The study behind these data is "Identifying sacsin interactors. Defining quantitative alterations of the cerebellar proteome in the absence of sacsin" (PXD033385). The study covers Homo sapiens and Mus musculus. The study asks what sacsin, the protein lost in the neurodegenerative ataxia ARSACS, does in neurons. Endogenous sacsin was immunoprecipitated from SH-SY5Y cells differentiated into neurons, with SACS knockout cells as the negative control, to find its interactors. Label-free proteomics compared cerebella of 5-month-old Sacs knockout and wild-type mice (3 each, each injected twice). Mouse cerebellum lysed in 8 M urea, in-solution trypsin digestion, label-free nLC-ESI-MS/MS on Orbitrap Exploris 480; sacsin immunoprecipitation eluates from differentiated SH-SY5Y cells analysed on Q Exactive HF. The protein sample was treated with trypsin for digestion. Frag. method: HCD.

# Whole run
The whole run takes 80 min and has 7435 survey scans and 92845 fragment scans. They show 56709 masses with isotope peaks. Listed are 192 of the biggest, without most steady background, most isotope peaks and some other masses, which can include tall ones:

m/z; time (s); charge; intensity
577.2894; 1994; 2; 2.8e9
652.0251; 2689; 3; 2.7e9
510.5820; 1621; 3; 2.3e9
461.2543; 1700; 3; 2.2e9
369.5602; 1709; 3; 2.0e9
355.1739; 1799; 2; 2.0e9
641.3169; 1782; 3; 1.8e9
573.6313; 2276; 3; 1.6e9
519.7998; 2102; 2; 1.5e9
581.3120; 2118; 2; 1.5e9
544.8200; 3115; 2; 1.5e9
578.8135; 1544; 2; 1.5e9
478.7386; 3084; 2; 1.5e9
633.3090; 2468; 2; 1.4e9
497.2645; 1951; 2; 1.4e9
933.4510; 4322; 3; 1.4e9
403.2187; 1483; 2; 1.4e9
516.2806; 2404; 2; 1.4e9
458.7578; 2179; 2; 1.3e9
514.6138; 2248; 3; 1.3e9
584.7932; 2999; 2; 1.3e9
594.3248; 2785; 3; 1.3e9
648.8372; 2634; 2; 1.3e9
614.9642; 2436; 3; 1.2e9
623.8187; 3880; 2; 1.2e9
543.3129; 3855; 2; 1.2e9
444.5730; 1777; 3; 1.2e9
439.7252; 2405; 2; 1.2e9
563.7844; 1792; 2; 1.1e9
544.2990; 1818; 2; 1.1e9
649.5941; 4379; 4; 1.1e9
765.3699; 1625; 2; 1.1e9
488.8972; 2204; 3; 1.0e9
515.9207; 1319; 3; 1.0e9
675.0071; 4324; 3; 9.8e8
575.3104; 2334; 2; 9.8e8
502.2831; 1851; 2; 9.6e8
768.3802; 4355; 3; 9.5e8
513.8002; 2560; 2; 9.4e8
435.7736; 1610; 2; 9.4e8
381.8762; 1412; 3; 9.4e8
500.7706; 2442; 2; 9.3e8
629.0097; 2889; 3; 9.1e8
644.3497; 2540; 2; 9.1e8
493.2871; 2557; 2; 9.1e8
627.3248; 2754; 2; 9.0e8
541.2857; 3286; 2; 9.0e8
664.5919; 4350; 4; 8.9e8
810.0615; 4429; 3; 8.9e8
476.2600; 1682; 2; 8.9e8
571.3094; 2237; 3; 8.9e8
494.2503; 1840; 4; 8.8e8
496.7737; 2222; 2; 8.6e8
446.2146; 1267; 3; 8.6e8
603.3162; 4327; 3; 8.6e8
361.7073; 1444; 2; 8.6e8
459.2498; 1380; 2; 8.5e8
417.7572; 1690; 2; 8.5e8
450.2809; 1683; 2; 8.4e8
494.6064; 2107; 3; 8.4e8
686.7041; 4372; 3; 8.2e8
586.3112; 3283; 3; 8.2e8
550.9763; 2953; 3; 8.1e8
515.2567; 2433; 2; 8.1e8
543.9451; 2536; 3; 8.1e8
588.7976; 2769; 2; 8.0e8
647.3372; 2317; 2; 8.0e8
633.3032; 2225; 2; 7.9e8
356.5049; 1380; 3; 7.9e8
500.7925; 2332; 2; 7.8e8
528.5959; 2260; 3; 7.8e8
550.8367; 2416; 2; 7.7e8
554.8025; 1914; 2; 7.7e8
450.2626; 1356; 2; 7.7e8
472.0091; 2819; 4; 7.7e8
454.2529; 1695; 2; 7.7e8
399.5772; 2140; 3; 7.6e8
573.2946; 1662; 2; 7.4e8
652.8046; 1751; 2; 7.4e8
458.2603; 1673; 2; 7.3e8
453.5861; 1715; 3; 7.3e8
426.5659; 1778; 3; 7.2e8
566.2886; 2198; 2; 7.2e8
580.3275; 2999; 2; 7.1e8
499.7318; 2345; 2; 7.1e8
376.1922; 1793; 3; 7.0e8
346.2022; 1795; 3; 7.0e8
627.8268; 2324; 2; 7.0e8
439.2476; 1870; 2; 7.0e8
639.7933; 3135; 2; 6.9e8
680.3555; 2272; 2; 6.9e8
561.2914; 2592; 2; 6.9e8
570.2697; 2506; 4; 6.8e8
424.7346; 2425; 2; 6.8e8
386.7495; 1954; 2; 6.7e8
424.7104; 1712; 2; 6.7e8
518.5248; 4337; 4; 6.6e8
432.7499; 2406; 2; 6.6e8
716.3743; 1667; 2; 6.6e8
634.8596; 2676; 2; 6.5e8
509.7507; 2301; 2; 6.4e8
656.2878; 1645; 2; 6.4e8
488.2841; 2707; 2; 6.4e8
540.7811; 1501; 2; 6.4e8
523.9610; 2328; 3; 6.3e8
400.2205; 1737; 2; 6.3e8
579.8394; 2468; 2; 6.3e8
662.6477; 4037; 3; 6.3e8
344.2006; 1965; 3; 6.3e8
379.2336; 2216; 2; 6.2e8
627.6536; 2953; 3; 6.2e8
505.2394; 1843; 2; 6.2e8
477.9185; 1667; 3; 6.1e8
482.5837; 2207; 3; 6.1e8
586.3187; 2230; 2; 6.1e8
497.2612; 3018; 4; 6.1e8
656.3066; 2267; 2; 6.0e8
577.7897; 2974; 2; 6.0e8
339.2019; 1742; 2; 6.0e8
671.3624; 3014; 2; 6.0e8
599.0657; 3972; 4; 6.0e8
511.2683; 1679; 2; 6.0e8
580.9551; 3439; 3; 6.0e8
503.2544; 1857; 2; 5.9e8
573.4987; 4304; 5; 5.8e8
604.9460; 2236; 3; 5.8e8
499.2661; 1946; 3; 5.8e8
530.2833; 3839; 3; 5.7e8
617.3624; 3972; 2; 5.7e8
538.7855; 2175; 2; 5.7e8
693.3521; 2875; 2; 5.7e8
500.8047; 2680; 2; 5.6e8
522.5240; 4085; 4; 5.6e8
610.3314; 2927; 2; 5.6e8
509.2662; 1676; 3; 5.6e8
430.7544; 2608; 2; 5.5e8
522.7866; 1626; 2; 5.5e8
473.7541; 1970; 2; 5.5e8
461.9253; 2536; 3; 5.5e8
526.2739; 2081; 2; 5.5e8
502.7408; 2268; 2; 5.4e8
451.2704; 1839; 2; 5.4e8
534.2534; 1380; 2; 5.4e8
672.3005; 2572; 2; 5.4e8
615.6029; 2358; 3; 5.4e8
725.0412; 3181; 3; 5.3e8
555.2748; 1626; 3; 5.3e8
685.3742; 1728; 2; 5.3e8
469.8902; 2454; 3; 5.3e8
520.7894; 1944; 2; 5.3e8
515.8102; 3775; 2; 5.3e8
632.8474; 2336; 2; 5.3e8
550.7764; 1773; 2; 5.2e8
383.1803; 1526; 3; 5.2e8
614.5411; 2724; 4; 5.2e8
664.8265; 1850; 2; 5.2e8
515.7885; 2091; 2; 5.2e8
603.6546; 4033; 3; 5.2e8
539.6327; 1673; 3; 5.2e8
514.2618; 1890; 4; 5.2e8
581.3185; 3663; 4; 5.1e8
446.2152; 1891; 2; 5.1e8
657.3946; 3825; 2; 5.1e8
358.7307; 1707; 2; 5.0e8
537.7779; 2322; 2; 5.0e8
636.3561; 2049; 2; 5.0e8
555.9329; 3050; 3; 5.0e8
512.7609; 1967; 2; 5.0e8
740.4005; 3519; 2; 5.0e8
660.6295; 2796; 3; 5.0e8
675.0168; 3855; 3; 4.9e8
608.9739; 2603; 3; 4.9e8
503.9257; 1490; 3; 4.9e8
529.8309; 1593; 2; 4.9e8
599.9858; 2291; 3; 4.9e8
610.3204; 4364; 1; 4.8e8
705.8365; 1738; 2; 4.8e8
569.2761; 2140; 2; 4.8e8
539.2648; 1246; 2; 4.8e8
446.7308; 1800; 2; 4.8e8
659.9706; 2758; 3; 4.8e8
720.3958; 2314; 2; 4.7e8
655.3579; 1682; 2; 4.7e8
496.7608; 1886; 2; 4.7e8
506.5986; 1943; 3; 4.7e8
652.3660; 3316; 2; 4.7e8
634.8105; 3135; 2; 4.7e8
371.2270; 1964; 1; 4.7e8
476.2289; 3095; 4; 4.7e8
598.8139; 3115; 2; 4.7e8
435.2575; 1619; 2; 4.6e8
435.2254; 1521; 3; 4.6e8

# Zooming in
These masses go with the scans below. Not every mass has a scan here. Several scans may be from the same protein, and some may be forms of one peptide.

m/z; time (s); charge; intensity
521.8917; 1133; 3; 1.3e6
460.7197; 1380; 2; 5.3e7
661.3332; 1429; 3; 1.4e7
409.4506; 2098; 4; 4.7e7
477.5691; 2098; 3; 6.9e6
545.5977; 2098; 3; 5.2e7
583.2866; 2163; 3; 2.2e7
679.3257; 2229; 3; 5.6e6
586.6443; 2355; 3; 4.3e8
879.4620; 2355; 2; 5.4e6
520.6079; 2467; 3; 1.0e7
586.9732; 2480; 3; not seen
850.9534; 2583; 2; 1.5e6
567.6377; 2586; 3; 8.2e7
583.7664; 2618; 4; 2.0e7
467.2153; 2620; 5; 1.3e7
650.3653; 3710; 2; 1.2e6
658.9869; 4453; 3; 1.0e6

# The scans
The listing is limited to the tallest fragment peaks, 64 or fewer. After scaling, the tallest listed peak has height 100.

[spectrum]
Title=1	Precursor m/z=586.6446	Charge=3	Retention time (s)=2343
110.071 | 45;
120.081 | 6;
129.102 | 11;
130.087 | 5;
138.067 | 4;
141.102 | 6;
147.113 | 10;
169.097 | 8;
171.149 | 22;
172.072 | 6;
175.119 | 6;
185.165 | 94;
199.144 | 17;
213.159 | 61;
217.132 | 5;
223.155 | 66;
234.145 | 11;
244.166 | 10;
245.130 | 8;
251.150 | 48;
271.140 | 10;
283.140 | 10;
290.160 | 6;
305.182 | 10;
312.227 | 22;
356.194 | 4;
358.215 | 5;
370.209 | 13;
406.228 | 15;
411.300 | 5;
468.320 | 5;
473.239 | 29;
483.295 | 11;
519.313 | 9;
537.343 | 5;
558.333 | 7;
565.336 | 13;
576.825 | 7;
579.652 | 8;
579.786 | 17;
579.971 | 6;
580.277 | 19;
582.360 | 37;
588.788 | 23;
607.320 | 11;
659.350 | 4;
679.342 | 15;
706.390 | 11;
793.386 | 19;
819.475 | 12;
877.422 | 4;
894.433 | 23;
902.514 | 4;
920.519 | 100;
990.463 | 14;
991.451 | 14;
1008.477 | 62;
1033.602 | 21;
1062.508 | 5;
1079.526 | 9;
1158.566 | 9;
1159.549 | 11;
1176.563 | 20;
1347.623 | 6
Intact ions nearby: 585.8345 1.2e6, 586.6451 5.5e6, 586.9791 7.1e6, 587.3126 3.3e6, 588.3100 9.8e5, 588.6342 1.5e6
Ion assignments: 147.113 = y1 +K, 234.145 = y2 +S, 305.182 = y3 +A, 406.228 = y4 +T, 519.313 = y5 +L, 679.342 = y6 +C(cam), 793.386 = y7 +N, 894.433 = y8 +T, 1008.477 = y9 +N, 1176.563 = y11 +PA, 588.788 = y11^2, 1347.623 = y13 +GN, 213.159 = b2 +VI, 312.227 = b3 +V, 411.300 = b4 +V, 468.320 = b5 +G, 582.360 = b6 +N, 129.102 = y1-H2O, 130.087 = y1-NH3, 990.463 = y9-H2O, 991.451 = y9-NH3, 1158.566 = y11-H2O, 1159.549 = y11-NH3, 579.786 = y11-H2O^2, 580.277 = y11-NH3^2, 565.336 = b6-NH3, 185.165 = a2, 141.102 = internal PA-CO, 169.097 = internal PA, 171.149 = internal VV-CO, 172.072 = internal GN, 199.144 = internal VV, 271.140 = internal VGN, 283.140 = internal NPA, 370.209 = internal VVGN
Sequences that fit: {"VIVVGNPANTNC(cam)LTASK": "99%"}

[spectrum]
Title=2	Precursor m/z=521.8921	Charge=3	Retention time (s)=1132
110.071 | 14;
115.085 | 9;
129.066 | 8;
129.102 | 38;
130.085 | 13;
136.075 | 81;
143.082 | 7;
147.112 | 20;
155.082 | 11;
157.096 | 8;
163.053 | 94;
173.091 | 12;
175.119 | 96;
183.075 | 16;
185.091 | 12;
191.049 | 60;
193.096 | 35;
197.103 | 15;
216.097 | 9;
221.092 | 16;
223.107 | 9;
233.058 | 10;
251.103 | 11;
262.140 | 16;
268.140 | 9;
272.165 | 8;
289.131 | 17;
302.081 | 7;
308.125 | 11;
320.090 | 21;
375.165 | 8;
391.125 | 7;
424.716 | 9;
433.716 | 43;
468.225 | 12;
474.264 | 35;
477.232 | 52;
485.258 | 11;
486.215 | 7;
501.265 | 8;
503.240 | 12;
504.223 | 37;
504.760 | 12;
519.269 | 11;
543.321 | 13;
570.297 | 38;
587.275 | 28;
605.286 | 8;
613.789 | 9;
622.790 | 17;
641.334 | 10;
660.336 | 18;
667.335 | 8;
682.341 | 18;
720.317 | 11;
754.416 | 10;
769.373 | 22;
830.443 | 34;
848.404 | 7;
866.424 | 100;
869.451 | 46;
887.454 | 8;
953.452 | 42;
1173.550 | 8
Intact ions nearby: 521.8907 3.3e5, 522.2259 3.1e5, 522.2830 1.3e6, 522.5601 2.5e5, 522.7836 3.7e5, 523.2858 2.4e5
Ion assignments: 147.112 = y1 +K, 262.140 = y2 +D, 519.269 = y4 +KE, 682.341 = y5 +Y, 769.373 = y6 +S, 866.424 = y7 +P, 433.716 = y7^2, 953.452 = y8 +S, 477.232 = y8^2, 1173.550 = y10 +GY, 587.275 = y10^2, 622.790 = y11^2 +A, 191.049 = b2 +SC, 320.090 = b3 +E, 391.125 = b4 +A, 129.102 = y1-H2O, 130.085 = y1-NH3, 501.265 = y4-H2O, 848.404 = y7-H2O, 424.716 = y7-H2O^2, 468.225 = y8-H2O^2, 613.789 = y11-H2O^2, 302.081 = b3-H2O, 163.053 = a2, 129.066 = internal AG, 157.096 = internal SP-CO, 185.091 = internal SP, 193.096 = internal GY-CO, 221.092 = internal GY, 223.107 = internal YS-CO, 233.058 = internal CE, 251.103 = internal YS, 308.125 = internal GYS, 720.317 = internal PSYKED, 136.075 = immonium Y
Sequences that fit: {"SCEAGYSPSYKEDK": "99%"}

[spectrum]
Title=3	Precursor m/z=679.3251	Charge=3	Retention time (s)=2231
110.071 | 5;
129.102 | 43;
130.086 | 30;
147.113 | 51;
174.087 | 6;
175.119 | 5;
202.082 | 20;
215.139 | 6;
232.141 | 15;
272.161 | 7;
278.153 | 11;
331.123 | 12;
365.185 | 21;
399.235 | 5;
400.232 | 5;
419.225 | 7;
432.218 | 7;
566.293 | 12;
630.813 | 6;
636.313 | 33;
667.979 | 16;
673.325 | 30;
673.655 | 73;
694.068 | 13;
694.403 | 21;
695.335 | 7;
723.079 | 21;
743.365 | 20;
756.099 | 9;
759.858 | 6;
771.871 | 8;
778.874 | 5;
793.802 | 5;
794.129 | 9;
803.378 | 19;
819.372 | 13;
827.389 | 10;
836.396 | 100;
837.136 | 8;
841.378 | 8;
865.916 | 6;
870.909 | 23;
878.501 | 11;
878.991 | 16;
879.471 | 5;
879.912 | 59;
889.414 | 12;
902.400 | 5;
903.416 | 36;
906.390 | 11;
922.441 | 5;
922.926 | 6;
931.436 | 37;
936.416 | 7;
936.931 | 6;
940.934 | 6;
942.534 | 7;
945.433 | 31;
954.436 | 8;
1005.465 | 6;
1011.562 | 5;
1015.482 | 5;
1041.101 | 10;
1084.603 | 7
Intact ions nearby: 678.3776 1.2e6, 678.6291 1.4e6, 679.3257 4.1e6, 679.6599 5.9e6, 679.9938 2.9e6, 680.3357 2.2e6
Ion assignments: 147.113 = y1 +K, 278.153 = y2 +M, 365.185 = y3 +S, 819.372 = y13^2, 636.313 = y15^3 +IR, 399.235 = b3 +EIR, 400.232 = b6^2 +PFR, 743.365 = b11^2, 836.396 = b13^2 +AD, 879.912 = b14^2 +S, 945.433 = b15^2 +M, 129.102 = y1-H2O, 130.086 = y1-NH3, 827.389 = b13-H2O^2, 870.909 = b14-H2O^2, 215.139 = a2, 673.325 = precursor-H2O^3, 673.655 = precursor-NH3^3
Sequences that fit: {"EIRPFRQNWEEADSMK": "90%"}

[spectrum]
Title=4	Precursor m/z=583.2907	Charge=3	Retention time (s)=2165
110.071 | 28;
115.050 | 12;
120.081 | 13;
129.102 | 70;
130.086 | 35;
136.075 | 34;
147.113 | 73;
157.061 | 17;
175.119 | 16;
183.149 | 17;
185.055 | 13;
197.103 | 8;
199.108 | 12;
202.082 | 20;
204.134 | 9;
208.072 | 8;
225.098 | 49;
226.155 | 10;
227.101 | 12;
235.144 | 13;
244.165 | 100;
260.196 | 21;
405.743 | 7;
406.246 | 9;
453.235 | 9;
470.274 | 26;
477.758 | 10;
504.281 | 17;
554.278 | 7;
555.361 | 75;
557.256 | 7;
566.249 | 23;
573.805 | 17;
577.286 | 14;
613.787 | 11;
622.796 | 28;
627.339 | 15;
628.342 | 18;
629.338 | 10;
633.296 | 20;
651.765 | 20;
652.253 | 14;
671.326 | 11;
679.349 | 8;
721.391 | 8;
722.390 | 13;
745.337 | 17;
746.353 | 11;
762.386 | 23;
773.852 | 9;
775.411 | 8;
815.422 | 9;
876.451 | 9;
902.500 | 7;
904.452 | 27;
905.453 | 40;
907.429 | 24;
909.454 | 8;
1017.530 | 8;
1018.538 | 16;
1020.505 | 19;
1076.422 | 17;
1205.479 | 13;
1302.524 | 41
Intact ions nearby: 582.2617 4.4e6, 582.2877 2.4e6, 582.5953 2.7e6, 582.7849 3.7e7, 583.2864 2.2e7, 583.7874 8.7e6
Ion assignments: 147.113 = y1 +K, 504.281 = y4 +PPY, 762.386 = y12^2, 554.278 = y13^3 +H, 225.098 = b2 +SH, 566.249 = b9^2, 622.796 = b10^2 +L, 671.326 = b11^2 +P, 129.102 = y1-H2O, 130.086 = y1-NH3, 613.787 = b10-H2O^2, 197.103 = a2, 577.286 = precursor-H2O^3, 110.071 = immonium H, 120.081 = immonium F, 136.075 = immonium Y
Sequences that fit: {"SHTC(cam)FNRLDLPPYK": "80%", "SHTC(cam)FNRLDLPYPK": "10%"}
These differ by one swap of neighbours.

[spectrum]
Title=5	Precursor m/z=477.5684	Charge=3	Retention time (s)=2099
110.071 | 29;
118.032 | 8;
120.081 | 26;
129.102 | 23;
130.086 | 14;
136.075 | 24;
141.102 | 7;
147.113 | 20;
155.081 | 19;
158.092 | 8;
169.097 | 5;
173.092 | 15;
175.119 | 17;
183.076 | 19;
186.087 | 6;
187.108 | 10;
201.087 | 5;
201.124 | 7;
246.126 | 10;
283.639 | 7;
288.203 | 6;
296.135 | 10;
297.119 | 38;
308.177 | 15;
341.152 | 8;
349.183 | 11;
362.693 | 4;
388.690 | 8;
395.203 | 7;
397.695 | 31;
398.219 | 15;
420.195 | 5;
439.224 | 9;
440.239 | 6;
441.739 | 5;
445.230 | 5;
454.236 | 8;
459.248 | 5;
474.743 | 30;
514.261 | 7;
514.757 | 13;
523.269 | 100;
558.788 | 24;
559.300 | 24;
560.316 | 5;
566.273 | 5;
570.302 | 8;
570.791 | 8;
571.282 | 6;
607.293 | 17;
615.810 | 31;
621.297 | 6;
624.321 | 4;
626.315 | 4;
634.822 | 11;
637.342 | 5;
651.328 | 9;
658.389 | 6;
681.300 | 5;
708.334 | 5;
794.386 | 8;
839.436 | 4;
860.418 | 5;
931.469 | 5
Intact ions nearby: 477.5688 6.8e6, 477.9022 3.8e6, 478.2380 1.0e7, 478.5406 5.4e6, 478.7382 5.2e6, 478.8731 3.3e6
Ion assignments: 175.119 = y1 +R, 459.248 = y3 +HF, 308.177 = y4^2 +R, 439.224 = y6^2 +FD, 474.743 = y7^2 +A, 523.269 = y8^2 +P, 558.788 = y9^2 +A, 615.810 = y10^2 +N, 651.328 = y11^2 +A, 201.087 = b2 +EA, 158.092 = y1-NH3, 860.418 = y6-NH3, 514.261 = y8-H2O^2, 514.757 = y8-NH3^2, 607.293 = y10-NH3^2, 183.076 = b2-H2O, 297.119 = b3-H2O, 173.092 = a2, 141.102 = internal AP-CO, 169.097 = internal AP, 186.087 = internal AN, 110.071 = immonium H, 120.081 = immonium F
Sequences that fit: {"EANAPAFDRHFR": "99%"}

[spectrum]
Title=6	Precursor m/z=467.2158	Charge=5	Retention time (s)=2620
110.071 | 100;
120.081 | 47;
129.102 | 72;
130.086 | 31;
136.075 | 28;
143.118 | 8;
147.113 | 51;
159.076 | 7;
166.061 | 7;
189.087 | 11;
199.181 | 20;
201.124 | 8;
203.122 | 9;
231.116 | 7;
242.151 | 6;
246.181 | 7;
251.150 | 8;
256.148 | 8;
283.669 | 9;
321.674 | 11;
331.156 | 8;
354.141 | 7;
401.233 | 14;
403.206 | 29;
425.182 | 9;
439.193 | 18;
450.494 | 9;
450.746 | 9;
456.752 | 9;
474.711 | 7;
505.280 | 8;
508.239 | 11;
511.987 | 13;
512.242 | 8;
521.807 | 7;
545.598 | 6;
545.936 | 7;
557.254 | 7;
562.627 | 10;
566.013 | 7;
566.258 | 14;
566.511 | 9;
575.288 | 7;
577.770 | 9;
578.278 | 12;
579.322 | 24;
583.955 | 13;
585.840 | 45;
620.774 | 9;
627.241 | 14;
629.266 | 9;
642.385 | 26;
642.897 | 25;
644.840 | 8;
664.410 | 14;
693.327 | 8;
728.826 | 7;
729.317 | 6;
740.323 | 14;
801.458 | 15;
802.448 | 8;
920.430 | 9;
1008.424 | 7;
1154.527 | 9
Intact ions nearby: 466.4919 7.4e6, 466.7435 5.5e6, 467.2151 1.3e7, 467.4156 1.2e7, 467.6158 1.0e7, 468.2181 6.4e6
Ion assignments: 147.113 = y1 +K, 246.181 = y2 +V, 505.280 = y4 +QM, 321.674 = y5^2 +H, 403.206 = y6^2 +Y, 920.430 = y7 +D, 1154.527 = y9 +SF, 577.770 = y9^2, 545.598 = y13^3, 159.076 = b2 +AS, 425.182 = b4 +EH, 474.711 = b9^2, 729.317 = b19^3, 129.102 = y1-H2O, 130.086 = y1-NH3, 354.141 = internal SEH, 110.071 = immonium H, 120.081 = immonium F, 136.075 = immonium Y, 545.936 = y13^3 M+1
Sequences that fit: {"ASEHASDIHMVSFDYHQMVK": "99%"}

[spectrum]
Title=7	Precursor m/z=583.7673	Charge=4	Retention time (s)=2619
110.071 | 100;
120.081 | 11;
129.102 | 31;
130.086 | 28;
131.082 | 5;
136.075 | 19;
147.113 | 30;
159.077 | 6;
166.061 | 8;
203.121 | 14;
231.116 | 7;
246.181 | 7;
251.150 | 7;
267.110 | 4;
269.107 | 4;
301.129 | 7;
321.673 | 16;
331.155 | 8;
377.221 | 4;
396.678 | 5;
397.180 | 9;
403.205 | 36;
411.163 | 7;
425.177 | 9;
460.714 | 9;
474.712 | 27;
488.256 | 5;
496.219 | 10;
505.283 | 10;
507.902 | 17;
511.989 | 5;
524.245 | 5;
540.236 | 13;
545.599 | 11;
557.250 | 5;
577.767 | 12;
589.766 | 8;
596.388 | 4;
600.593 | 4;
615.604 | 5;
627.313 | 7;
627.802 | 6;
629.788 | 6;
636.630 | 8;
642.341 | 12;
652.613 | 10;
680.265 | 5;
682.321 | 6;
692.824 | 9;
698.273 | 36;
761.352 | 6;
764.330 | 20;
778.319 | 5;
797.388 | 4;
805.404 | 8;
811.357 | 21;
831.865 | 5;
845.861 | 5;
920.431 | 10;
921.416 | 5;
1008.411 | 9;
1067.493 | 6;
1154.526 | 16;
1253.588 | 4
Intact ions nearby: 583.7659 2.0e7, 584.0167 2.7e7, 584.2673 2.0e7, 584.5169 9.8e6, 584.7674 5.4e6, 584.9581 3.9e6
The same neutral mass as scan 6, at another charge and at about the same time. Shared peaks include scan 6's y2, y4, y5^2, y6^2, y7, y9, y9^2 and y13^3.
Ion assignments: 147.113 = y1 +K, 246.181 = y2 +V, 377.221 = y3 +M, 505.283 = y4 +Q, 642.341 = y5 +H, 321.673 = y5^2, 805.404 = y6 +Y, 403.205 = y6^2, 920.431 = y7 +D, 460.714 = y7^2, 1067.493 = y8 +F, 1154.526 = y9 +S, 577.767 = y9^2, 1253.588 = y10 +V, 692.824 = y11^2 +M, 761.352 = y12^2 +H, 507.902 = y12^3, 545.599 = y13^3 +I, 636.630 = y16^3 +ASD, 682.321 = y17^3 +H, 511.989 = y17^4, 159.077 = b2 +AS, 425.177 = b4 +EH, 496.219 = b5 +A, 698.273 = b7 +SD, 811.357 = b8 +I, 474.712 = b9^2 +H, 540.236 = b10^2 +M, 589.766 = b11^2 +V, 764.330 = b14^2 +SFD, 845.861 = b15^2 +Y, 652.613 = b17^3 +HQ, 129.102 = y1-H2O, 130.086 = y1-NH3, 488.256 = y4-NH3, 680.265 = b7-H2O, 397.180 = b8-H2O^2, 131.082 = a2, 203.121 = internal MV-CO, 231.116 = internal MV, 251.150 = internal IH, 267.110 = internal EH, 269.107 = internal HM, 301.129 = internal YH, 411.163 = internal HASD, 110.071 = immonium H, 120.081 = immonium F, 136.075 = immonium Y
Sequences that fit: {"ASEHASDIHMVSFDYHQMVK": "99%"}

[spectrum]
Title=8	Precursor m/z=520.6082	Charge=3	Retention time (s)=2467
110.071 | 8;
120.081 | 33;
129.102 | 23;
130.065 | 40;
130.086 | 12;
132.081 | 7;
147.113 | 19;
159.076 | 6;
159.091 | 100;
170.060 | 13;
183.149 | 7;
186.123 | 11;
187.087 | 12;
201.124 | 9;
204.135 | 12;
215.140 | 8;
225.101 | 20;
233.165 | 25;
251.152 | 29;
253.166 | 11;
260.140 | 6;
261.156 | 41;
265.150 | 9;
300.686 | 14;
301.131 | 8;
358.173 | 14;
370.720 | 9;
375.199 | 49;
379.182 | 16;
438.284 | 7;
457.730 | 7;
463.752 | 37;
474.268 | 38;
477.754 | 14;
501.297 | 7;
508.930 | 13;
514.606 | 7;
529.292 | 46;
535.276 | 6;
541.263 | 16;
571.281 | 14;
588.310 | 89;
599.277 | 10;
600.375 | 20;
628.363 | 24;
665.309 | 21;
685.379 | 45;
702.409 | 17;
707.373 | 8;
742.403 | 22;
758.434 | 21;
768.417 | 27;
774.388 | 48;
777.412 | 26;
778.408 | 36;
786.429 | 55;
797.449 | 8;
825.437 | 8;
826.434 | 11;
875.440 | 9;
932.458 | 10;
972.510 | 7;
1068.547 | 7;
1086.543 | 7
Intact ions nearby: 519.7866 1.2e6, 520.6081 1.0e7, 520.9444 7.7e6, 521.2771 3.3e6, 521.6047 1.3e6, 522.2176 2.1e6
Ion assignments: 147.113 = y1 +K, 204.135 = y2 +G, 261.156 = y3 +G, 375.199 = y4 +N, 474.268 = y5 +V, 588.310 = y6 +N, 774.388 = y7 +W, 875.440 = y8 +T, 932.458 = y9 +G, 529.292 = b4, 265.150 = b4^2, 628.363 = b5 +V, 685.379 = b6 +G, 786.429 = b7 +T, 972.510 = b8 +W, 1086.543 = b9 +N, 129.102 = y1-H2O, 130.086 = y1-NH3, 186.123 = y2-H2O, 358.173 = y4-NH3, 571.281 = y6-NH3, 379.182 = y7-NH3^2, 457.730 = y9-H2O^2, 253.166 = b2-NH3, 768.417 = b7-H2O, 477.754 = b8-H2O^2, 1068.547 = b9-H2O, 501.297 = a4, 758.434 = a7, 514.606 = precursor-H2O^3, 159.076 = internal GT, 301.131 = internal WN, 159.091 = immonium W
Sequences that fit: {"IRVC(cam)VGTWNVNGGK": "99%"}

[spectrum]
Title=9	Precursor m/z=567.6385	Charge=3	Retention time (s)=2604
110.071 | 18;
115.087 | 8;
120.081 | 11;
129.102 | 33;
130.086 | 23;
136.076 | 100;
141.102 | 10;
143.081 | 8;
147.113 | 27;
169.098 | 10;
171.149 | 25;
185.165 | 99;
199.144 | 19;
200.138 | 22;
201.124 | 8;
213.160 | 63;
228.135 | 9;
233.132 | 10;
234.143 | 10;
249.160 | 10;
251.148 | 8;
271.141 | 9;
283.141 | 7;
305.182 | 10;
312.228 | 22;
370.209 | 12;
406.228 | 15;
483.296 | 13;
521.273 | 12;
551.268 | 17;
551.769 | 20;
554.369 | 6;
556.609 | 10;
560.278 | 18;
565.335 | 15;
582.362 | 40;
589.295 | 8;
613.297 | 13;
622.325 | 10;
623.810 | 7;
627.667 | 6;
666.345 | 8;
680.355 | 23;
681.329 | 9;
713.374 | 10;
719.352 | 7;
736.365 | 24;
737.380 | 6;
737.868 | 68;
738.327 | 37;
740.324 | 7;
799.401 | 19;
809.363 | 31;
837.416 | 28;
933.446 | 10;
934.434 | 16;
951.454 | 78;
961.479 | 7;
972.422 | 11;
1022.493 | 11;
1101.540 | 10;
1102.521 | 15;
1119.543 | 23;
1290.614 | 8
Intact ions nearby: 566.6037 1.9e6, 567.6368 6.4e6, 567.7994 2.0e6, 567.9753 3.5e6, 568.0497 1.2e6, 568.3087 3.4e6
Against scan 1, this peptide measures about 57.02 Da lighter. Recurring here: that scan's b2, b3, b6, y1, y2, y3 and y4. Moved by the same mass: that scan's y6 to 622.325, y7 to 736.365, y8 to 837.416, y9 to 951.454, y11 to 1119.543.
Ion assignments: 147.113 = y1 +K, 234.143 = y2 +S, 305.182 = y3 +A, 406.228 = y4 +T, 622.325 = y6 +CL, 736.365 = y7 +N, 837.416 = y8 +T, 951.454 = y9 +N, 1022.493 = y10 +A, 1119.543 = y11 +P, 560.278 = y11^2, 1290.614 = y13 +GN, 213.160 = b2 +VI, 312.228 = b3 +V, 582.362 = b6 +VGN, 129.102 = y1-H2O, 130.086 = y1-NH3, 933.446 = y9-H2O, 934.434 = y9-NH3, 1101.540 = y11-H2O, 1102.521 = y11-NH3, 551.268 = y11-H2O^2, 551.769 = y11-NH3^2, 565.335 = b6-NH3, 185.165 = a2, 554.369 = a6, 141.102 = internal PA-CO, 169.098 = internal PA, 171.149 = internal VV-CO, 199.144 = internal VV, 271.141 = internal VGN, 283.141 = internal NPA, 370.209 = internal VVGN
Sequences that fit: {"VIVVGNPANTNCLTASK": "99%"}

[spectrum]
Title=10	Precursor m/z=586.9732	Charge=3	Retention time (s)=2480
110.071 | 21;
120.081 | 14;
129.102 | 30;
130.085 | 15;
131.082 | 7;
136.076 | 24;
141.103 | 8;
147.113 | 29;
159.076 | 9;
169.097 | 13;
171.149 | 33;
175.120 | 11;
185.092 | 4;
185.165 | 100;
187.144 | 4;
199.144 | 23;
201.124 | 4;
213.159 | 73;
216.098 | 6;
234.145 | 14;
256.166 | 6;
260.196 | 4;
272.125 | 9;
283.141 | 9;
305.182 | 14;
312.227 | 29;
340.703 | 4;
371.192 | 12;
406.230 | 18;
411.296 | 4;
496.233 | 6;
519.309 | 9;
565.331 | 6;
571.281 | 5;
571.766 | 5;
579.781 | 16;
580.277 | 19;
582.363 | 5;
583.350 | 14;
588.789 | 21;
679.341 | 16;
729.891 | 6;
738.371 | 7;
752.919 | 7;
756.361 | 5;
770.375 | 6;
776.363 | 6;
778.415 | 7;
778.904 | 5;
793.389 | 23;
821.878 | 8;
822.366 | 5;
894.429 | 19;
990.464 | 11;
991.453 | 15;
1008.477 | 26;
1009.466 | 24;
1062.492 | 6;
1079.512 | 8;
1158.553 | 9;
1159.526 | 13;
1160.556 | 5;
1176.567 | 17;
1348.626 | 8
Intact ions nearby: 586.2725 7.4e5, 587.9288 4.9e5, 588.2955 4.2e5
Relative to scan 1, this peptide measures about 0.99 Da heavier. The peaks in common include that scan's y4, y5, y6, y7, y8, y9, y11 and y11^2. Moved by the same mass: scan 1's b6 to 583.350, y13 to 1348.626.
Ion assignments: 147.113 = y1 +K, 234.145 = y2 +S, 305.182 = y3 +A, 406.230 = y4 +T, 519.309 = y5 +L, 679.341 = y6 +C(cam), 793.389 = y7 +N, 894.429 = y8 +T, 1008.477 = y9 +N, 1079.512 = y10 +A, 1176.567 = y11 +P, 588.789 = y11^2, 1348.626 = y13 +GN(deam), 213.159 = b2 +VI, 312.227 = b3 +V, 411.296 = b4 +V, 583.350 = b6 +GN(deam), 129.102 = y1-H2O, 130.085 = y1-NH3, 776.363 = y7-NH3, 990.464 = y9-H2O, 991.453 = y9-NH3, 496.233 = y9-NH3^2, 1062.492 = y10-NH3, 1158.553 = y11-H2O, 1159.526 = y11-NH3, 579.781 = y11-H2O^2, 580.277 = y11-NH3^2, 565.331 = b6-H2O, 185.165 = a2, 131.082 = internal AS-CO, 141.103 = internal PA-CO, 159.076 = internal AS, 169.097 = internal PA, 171.149 = internal VV-CO, 199.144 = internal VV, 216.098 = internal NT, 256.166 = internal VVG, 272.125 = internal VGN(deam), 283.141 = internal PAN, 371.192 = internal VVGN(deam)
Sequences that fit: {"VIVVGN(deam)PANTNC(cam)LTASK": "95%"}

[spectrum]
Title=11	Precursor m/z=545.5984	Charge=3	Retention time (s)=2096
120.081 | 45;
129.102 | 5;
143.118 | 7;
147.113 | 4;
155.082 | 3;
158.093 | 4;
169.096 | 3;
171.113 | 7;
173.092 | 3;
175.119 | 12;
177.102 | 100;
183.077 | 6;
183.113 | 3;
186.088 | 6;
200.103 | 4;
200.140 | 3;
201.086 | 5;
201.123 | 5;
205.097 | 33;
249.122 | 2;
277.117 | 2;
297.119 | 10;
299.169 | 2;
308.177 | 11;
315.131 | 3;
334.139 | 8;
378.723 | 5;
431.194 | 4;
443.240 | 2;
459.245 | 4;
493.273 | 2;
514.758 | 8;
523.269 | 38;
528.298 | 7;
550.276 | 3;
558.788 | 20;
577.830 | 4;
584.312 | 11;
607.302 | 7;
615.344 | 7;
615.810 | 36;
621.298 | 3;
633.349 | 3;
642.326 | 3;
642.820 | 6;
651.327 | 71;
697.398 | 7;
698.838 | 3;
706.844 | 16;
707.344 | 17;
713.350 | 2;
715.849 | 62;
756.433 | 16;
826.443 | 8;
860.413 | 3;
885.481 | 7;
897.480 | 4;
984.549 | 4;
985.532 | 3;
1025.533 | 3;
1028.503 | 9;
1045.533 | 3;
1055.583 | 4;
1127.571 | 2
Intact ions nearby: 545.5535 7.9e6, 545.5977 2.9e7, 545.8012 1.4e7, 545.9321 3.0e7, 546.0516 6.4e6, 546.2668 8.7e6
Relative to scan 5, the neutral mass is about 204.09 Da heavier. The two peak together, so the shorter may have broken off the longer in the ion source. The peaks in common include scan 5's y1, y3, y4^2, y8^2, y9^2, y10^2 and y11^2.
Ion assignments: 175.119 = y1 +R, 459.245 = y3 +HF, 615.344 = y4 +R, 308.177 = y4^2, 1045.533 = y8, 523.269 = y8^2, 558.788 = y9^2 +A, 615.810 = y10^2 +N, 651.327 = y11^2 +A, 715.849 = y12^2 +E, 205.097 = b2 +GF, 334.139 = b3 +E, 158.093 = y1-NH3, 713.350 = y5-NH3, 860.413 = y6-NH3, 1028.503 = y8-NH3, 514.758 = y8-NH3^2, 550.276 = y9-NH3^2, 607.302 = y10-NH3^2, 642.326 = y11-H2O^2, 642.820 = y11-NH3^2, 706.844 = y12-H2O^2, 177.102 = a2, 169.096 = internal AP, 173.092 = internal EA-CO, 183.077 = internal EA-H2O, 186.088 = internal AN, 201.086 = internal EA, 249.122 = internal FE-CO, 277.117 = internal FE, 297.119 = internal EAN-H2O, 315.131 = internal EAN, 431.194 = internal PAFD, 120.081 = immonium F, 707.344 = y12-H2O^2 M+1
Sequences that fit: {"GFEANAPAFDRHFR": "99%"}
Probably co-isolated: QRVAELEAQVAVEPVRAGEK (4+, m/z 545.55): 147.113 = y1, 584.312 = b5, 697.398 = b6, 756.433 = y7, 826.443 = b7, 885.481 = y8, 897.480 = b8, 984.549 = y9, 1025.533 = b9, 1055.583 = y10

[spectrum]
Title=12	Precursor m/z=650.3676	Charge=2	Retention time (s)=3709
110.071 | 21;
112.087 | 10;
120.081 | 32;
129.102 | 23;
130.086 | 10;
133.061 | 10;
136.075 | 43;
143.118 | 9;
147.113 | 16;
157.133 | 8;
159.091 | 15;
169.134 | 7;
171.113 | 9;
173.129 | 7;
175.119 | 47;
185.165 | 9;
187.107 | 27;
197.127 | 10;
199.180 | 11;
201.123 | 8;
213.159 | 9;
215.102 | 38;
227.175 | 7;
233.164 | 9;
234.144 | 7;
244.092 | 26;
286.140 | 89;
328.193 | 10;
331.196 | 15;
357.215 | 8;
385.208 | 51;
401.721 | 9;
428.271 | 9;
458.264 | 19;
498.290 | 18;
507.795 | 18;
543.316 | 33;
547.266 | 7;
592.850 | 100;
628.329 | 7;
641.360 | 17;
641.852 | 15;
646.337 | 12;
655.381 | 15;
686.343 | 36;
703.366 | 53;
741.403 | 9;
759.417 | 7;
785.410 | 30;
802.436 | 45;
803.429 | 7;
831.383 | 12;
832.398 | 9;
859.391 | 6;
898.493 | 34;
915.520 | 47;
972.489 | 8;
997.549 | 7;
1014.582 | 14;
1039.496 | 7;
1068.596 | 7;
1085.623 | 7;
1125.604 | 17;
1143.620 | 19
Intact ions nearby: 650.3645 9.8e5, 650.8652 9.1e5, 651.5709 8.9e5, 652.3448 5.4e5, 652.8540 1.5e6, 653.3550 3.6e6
Ion assignments: 175.119 = y1 +R, 428.271 = y3 +PR, 646.337 = y5 +SM, 703.366 = y6 +G, 802.436 = y7 +V, 401.721 = y7^2, 915.520 = y8 +L, 458.264 = y8^2, 1014.582 = y9 +V, 507.795 = y9^2, 1085.623 = y10 +A, 543.316 = y10^2, 592.850 = y11^2 +V, 215.102 = b2 +DV, 286.140 = b3 +A, 385.208 = b4 +V, 498.290 = b5 +L, 1125.604 = b11, 628.329 = y5-H2O, 686.343 = y6-NH3, 785.410 = y7-NH3, 898.493 = y8-NH3, 997.549 = y9-NH3, 1068.596 = y10-NH3, 187.107 = a2, 357.215 = a4, 641.360 = precursor-H2O^2, 641.852 = precursor-NH3^2, 143.118 = internal VA-CO, 171.113 = internal VA, 185.165 = internal VL-CO, 213.159 = internal VL, 112.087 = immonium R-NH3
Sequences that fit: {"DVAVLVGSMPRR": "90%"}

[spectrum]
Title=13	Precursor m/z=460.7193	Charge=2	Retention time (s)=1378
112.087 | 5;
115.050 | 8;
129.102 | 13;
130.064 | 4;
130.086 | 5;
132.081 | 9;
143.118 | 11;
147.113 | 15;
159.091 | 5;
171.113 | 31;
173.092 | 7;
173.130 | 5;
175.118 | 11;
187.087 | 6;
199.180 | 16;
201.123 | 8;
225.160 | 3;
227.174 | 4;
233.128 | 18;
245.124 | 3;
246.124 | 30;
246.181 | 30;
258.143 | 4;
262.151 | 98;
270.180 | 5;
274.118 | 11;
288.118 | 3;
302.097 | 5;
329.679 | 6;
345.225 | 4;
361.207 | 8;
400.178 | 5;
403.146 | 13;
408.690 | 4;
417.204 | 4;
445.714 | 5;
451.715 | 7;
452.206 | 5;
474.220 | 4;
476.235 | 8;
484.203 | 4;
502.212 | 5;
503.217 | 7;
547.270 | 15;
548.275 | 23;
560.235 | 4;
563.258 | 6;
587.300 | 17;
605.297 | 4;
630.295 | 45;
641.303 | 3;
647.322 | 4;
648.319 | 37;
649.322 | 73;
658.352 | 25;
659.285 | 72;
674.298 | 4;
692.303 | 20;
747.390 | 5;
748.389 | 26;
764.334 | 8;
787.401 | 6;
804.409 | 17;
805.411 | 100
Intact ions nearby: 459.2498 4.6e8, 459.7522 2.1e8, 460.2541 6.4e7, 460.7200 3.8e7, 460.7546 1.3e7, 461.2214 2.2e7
Ion assignments: nothing assigned
Sequences that fit: none found
Seems to contain ions of: LGVTADDVK (2+, m/z 459.25): 147.113 = y1, 171.113 = b2, 246.181 = y2, 270.180 = b3, 361.207 = y3, 476.235 = y4, 547.270 = y5, 648.319 = y6, 747.390 = y7, 804.409 = y8

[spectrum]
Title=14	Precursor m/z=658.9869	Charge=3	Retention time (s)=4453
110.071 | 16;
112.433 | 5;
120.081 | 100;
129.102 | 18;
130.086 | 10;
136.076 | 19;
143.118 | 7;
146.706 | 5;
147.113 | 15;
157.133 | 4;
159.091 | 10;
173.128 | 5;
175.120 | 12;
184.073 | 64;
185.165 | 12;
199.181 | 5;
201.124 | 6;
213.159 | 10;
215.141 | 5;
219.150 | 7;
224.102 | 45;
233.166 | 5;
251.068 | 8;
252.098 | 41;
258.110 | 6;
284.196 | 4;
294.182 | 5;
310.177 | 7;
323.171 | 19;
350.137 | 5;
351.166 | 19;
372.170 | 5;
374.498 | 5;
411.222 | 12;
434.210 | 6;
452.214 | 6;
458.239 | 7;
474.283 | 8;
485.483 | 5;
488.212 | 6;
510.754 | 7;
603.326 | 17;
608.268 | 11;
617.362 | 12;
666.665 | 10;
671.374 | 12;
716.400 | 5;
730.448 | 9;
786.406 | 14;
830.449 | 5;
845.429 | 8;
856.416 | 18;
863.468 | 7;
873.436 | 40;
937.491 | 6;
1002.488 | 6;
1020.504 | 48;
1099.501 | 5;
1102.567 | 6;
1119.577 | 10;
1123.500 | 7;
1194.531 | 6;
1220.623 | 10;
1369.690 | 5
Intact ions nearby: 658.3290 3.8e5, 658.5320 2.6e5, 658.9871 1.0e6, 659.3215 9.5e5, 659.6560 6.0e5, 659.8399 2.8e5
Ion assignments: 147.113 = y1 +K, 310.177 = y2 +Y, 411.222 = y3 +T, 671.374 = y5 +FL, 786.406 = y6 +D, 873.436 = y7 +S, 1020.504 = y8 +F, 510.754 = y8^2, 1119.577 = y9 +V, 1220.623 = y10 +T, 252.098 = b3 +N(-nh3)GP, 351.166 = b4 +V, 608.268 = b7 +EGA, 129.102 = y1-H2O, 130.086 = y1-NH3, 856.416 = y7-NH3, 1002.488 = y8-H2O, 224.102 = a3, 323.171 = a4, 173.128 = internal TV-CO, 201.124 = internal TV, 215.141 = internal LT, 258.110 = internal EGA, 350.137 = internal FSD, 120.081 = immonium F, 136.076 = immonium Y
Sequences that fit: {"N(-nh3)GPVEGAFTVFSDFLTYK": "70%"}

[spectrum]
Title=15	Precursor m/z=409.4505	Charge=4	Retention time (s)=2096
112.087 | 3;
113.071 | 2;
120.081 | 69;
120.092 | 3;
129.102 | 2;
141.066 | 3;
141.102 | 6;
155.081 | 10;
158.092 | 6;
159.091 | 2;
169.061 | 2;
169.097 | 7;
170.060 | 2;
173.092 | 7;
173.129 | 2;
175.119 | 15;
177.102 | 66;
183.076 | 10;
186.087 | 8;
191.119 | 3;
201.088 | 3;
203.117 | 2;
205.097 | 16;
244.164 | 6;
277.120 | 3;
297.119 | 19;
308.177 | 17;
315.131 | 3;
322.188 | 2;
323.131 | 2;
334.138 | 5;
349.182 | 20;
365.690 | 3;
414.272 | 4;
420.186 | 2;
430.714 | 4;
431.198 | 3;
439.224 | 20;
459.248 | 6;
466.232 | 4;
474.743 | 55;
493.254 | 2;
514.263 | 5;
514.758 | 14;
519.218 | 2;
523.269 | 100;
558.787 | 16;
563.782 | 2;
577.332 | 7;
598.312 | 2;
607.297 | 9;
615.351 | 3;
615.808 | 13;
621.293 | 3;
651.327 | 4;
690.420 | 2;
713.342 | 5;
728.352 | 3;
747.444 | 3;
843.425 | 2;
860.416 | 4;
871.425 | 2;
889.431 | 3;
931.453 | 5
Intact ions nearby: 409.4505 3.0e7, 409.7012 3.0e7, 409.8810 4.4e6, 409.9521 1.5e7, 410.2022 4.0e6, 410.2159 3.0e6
The same neutral mass as scan 11, in a different charge state and at about the same time. Shared peaks include that scan's y1, y3, y4, y4^2, y8^2, y9^2, y10^2 and y11^2.
Ion assignments: 175.119 = y1 +R, 322.188 = y2 +F, 459.248 = y3 +H, 615.351 = y4 +R, 308.177 = y4^2, 365.690 = y5^2 +D, 439.224 = y6^2 +F, 474.743 = y7^2 +A, 523.269 = y8^2 +P, 349.182 = y8^3, 558.787 = y9^2 +A, 615.808 = y10^2 +N, 651.327 = y11^2 +A, 205.097 = b2 +GF, 334.138 = b3 +E, 519.218 = b5 +AN, 158.092 = y1-NH3, 713.342 = y5-NH3, 860.416 = y6-NH3, 430.714 = y6-NH3^2, 931.453 = y7-NH3, 466.232 = y7-NH3^2, 514.263 = y8-H2O^2, 514.758 = y8-NH3^2, 607.297 = y10-NH3^2, 177.102 = a2, 141.102 = internal AP-CO, 169.097 = internal AP, 173.092 = internal EA-CO, 183.076 = internal EA-H2O, 186.087 = internal AN, 201.088 = internal EA, 277.120 = internal FE, 297.119 = internal EAN-H2O, 315.131 = internal EAN, 112.087 = immonium R-NH3, 120.081 = immonium F
Sequences that fit: {"GFEANAPAFDRHFR": "99%"}
Probably co-isolated: AGLYGLPK (2+, m/z 409.74): 244.164 = y2, 414.272 = y4, 577.332 = y5, 690.420 = y6, 747.444 = y7

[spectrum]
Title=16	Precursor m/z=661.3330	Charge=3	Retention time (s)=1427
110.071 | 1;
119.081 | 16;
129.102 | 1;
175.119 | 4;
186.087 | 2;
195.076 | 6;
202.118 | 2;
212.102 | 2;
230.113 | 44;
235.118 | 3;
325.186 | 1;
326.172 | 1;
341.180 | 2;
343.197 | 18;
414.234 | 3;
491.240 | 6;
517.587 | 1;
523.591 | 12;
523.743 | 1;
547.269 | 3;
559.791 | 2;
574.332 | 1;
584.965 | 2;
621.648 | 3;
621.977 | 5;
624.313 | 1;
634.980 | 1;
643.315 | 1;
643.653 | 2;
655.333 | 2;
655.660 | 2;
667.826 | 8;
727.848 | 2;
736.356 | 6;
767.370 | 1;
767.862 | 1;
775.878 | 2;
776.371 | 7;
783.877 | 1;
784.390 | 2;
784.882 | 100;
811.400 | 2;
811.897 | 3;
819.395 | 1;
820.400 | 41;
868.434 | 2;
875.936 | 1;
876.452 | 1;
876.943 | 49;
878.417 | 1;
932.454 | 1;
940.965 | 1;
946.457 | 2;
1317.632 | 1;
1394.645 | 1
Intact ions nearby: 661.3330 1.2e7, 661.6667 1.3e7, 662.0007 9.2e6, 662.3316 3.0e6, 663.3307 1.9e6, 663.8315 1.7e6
Ion assignments: 175.119 = y1 +R, 574.332 = y5, 559.791 = y9^2, 624.313 = y10^2 +E, 667.826 = y11^2 +S, 736.356 = y12^2 +H, 784.882 = y13^2 +P, 820.400 = y14^2 +A, 547.269 = y14^3, 876.943 = y15^2 +L, 584.965 = y15^3, 940.965 = y16^2 +Q, 230.113 = b2 +TQ, 343.197 = b3 +L, 414.234 = b4 +A, 727.848 = y12-NH3^2, 775.878 = y13-H2O^2, 776.371 = y13-NH3^2, 811.400 = y14-H2O^2, 868.434 = y15-NH3^2, 932.454 = y16-NH3^2, 212.102 = b2-H2O, 325.186 = b3-H2O, 326.172 = b3-NH3, 202.118 = a2, 655.333 = precursor-H2O^3, 655.660 = precursor-NH3^3, 235.118 = internal PH, 110.071 = immonium H, 811.897 = y14-H2O^2 M+1
Sequences that fit: {"TQLAPHSEQMRESLAQR": "99%"}

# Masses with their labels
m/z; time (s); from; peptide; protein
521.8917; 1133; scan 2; SCEAGYSPSYKEDK; Ctsb
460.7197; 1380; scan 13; unknown; -
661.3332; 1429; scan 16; TQLAPHSEQMRESLAQR; Apoa1
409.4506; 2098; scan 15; GFEANAPAFDRHFR; Synj1
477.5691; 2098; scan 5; EANAPAFDRHFR; Synj1
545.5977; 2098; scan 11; GFEANAPAFDRHFR; Synj1
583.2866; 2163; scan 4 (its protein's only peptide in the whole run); SHTC(cam)FNRLDLPPYK (uncertain); Itch (or a close relative), if the peptide is right (rests on one peptide)
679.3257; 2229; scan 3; EIRPFRQNWEEADSMK; Traf3
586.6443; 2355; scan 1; VIVVGNPANTNC(cam)LTASK; Mdh1
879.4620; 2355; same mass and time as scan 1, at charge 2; VIVVGNPANTNC(cam)LTASK; Mdh1
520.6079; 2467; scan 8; IRVC(cam)VGTWNVNGGK; Synj1
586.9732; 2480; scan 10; VIVVGN(deam)PANTNC(cam)LTASK; Mdh1
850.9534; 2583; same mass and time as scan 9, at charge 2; VIVVGNPANTNCLTASK; Mdh1
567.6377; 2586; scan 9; VIVVGNPANTNCLTASK; Mdh1
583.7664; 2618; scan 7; ASEHASDIHMVSFDYHQMVK; Synj1
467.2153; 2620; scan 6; ASEHASDIHMVSFDYHQMVK; Synj1
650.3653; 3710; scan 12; DVAVLVGSMPRR; Mdh1
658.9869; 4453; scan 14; N(-nh3)GPVEGAFTVFSDFLTYK (uncertain); Ctsb, if the peptide is right

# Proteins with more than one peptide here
- Scans 1, 9, 10 and 12: 2 peptides of Malate dehydrogenase, cytoplasmic (Mdh1, P14152). These scans cover residues 82-93 and 126-142 of its 334 residues.
- Scans 5, 6, 7, 8, 11 and 15: 4 peptides of Synaptojanin-1 (Synj1, Q8CHC4). These scans cover residues 274-287, 321-340 and 533-546 of its 1574 residues.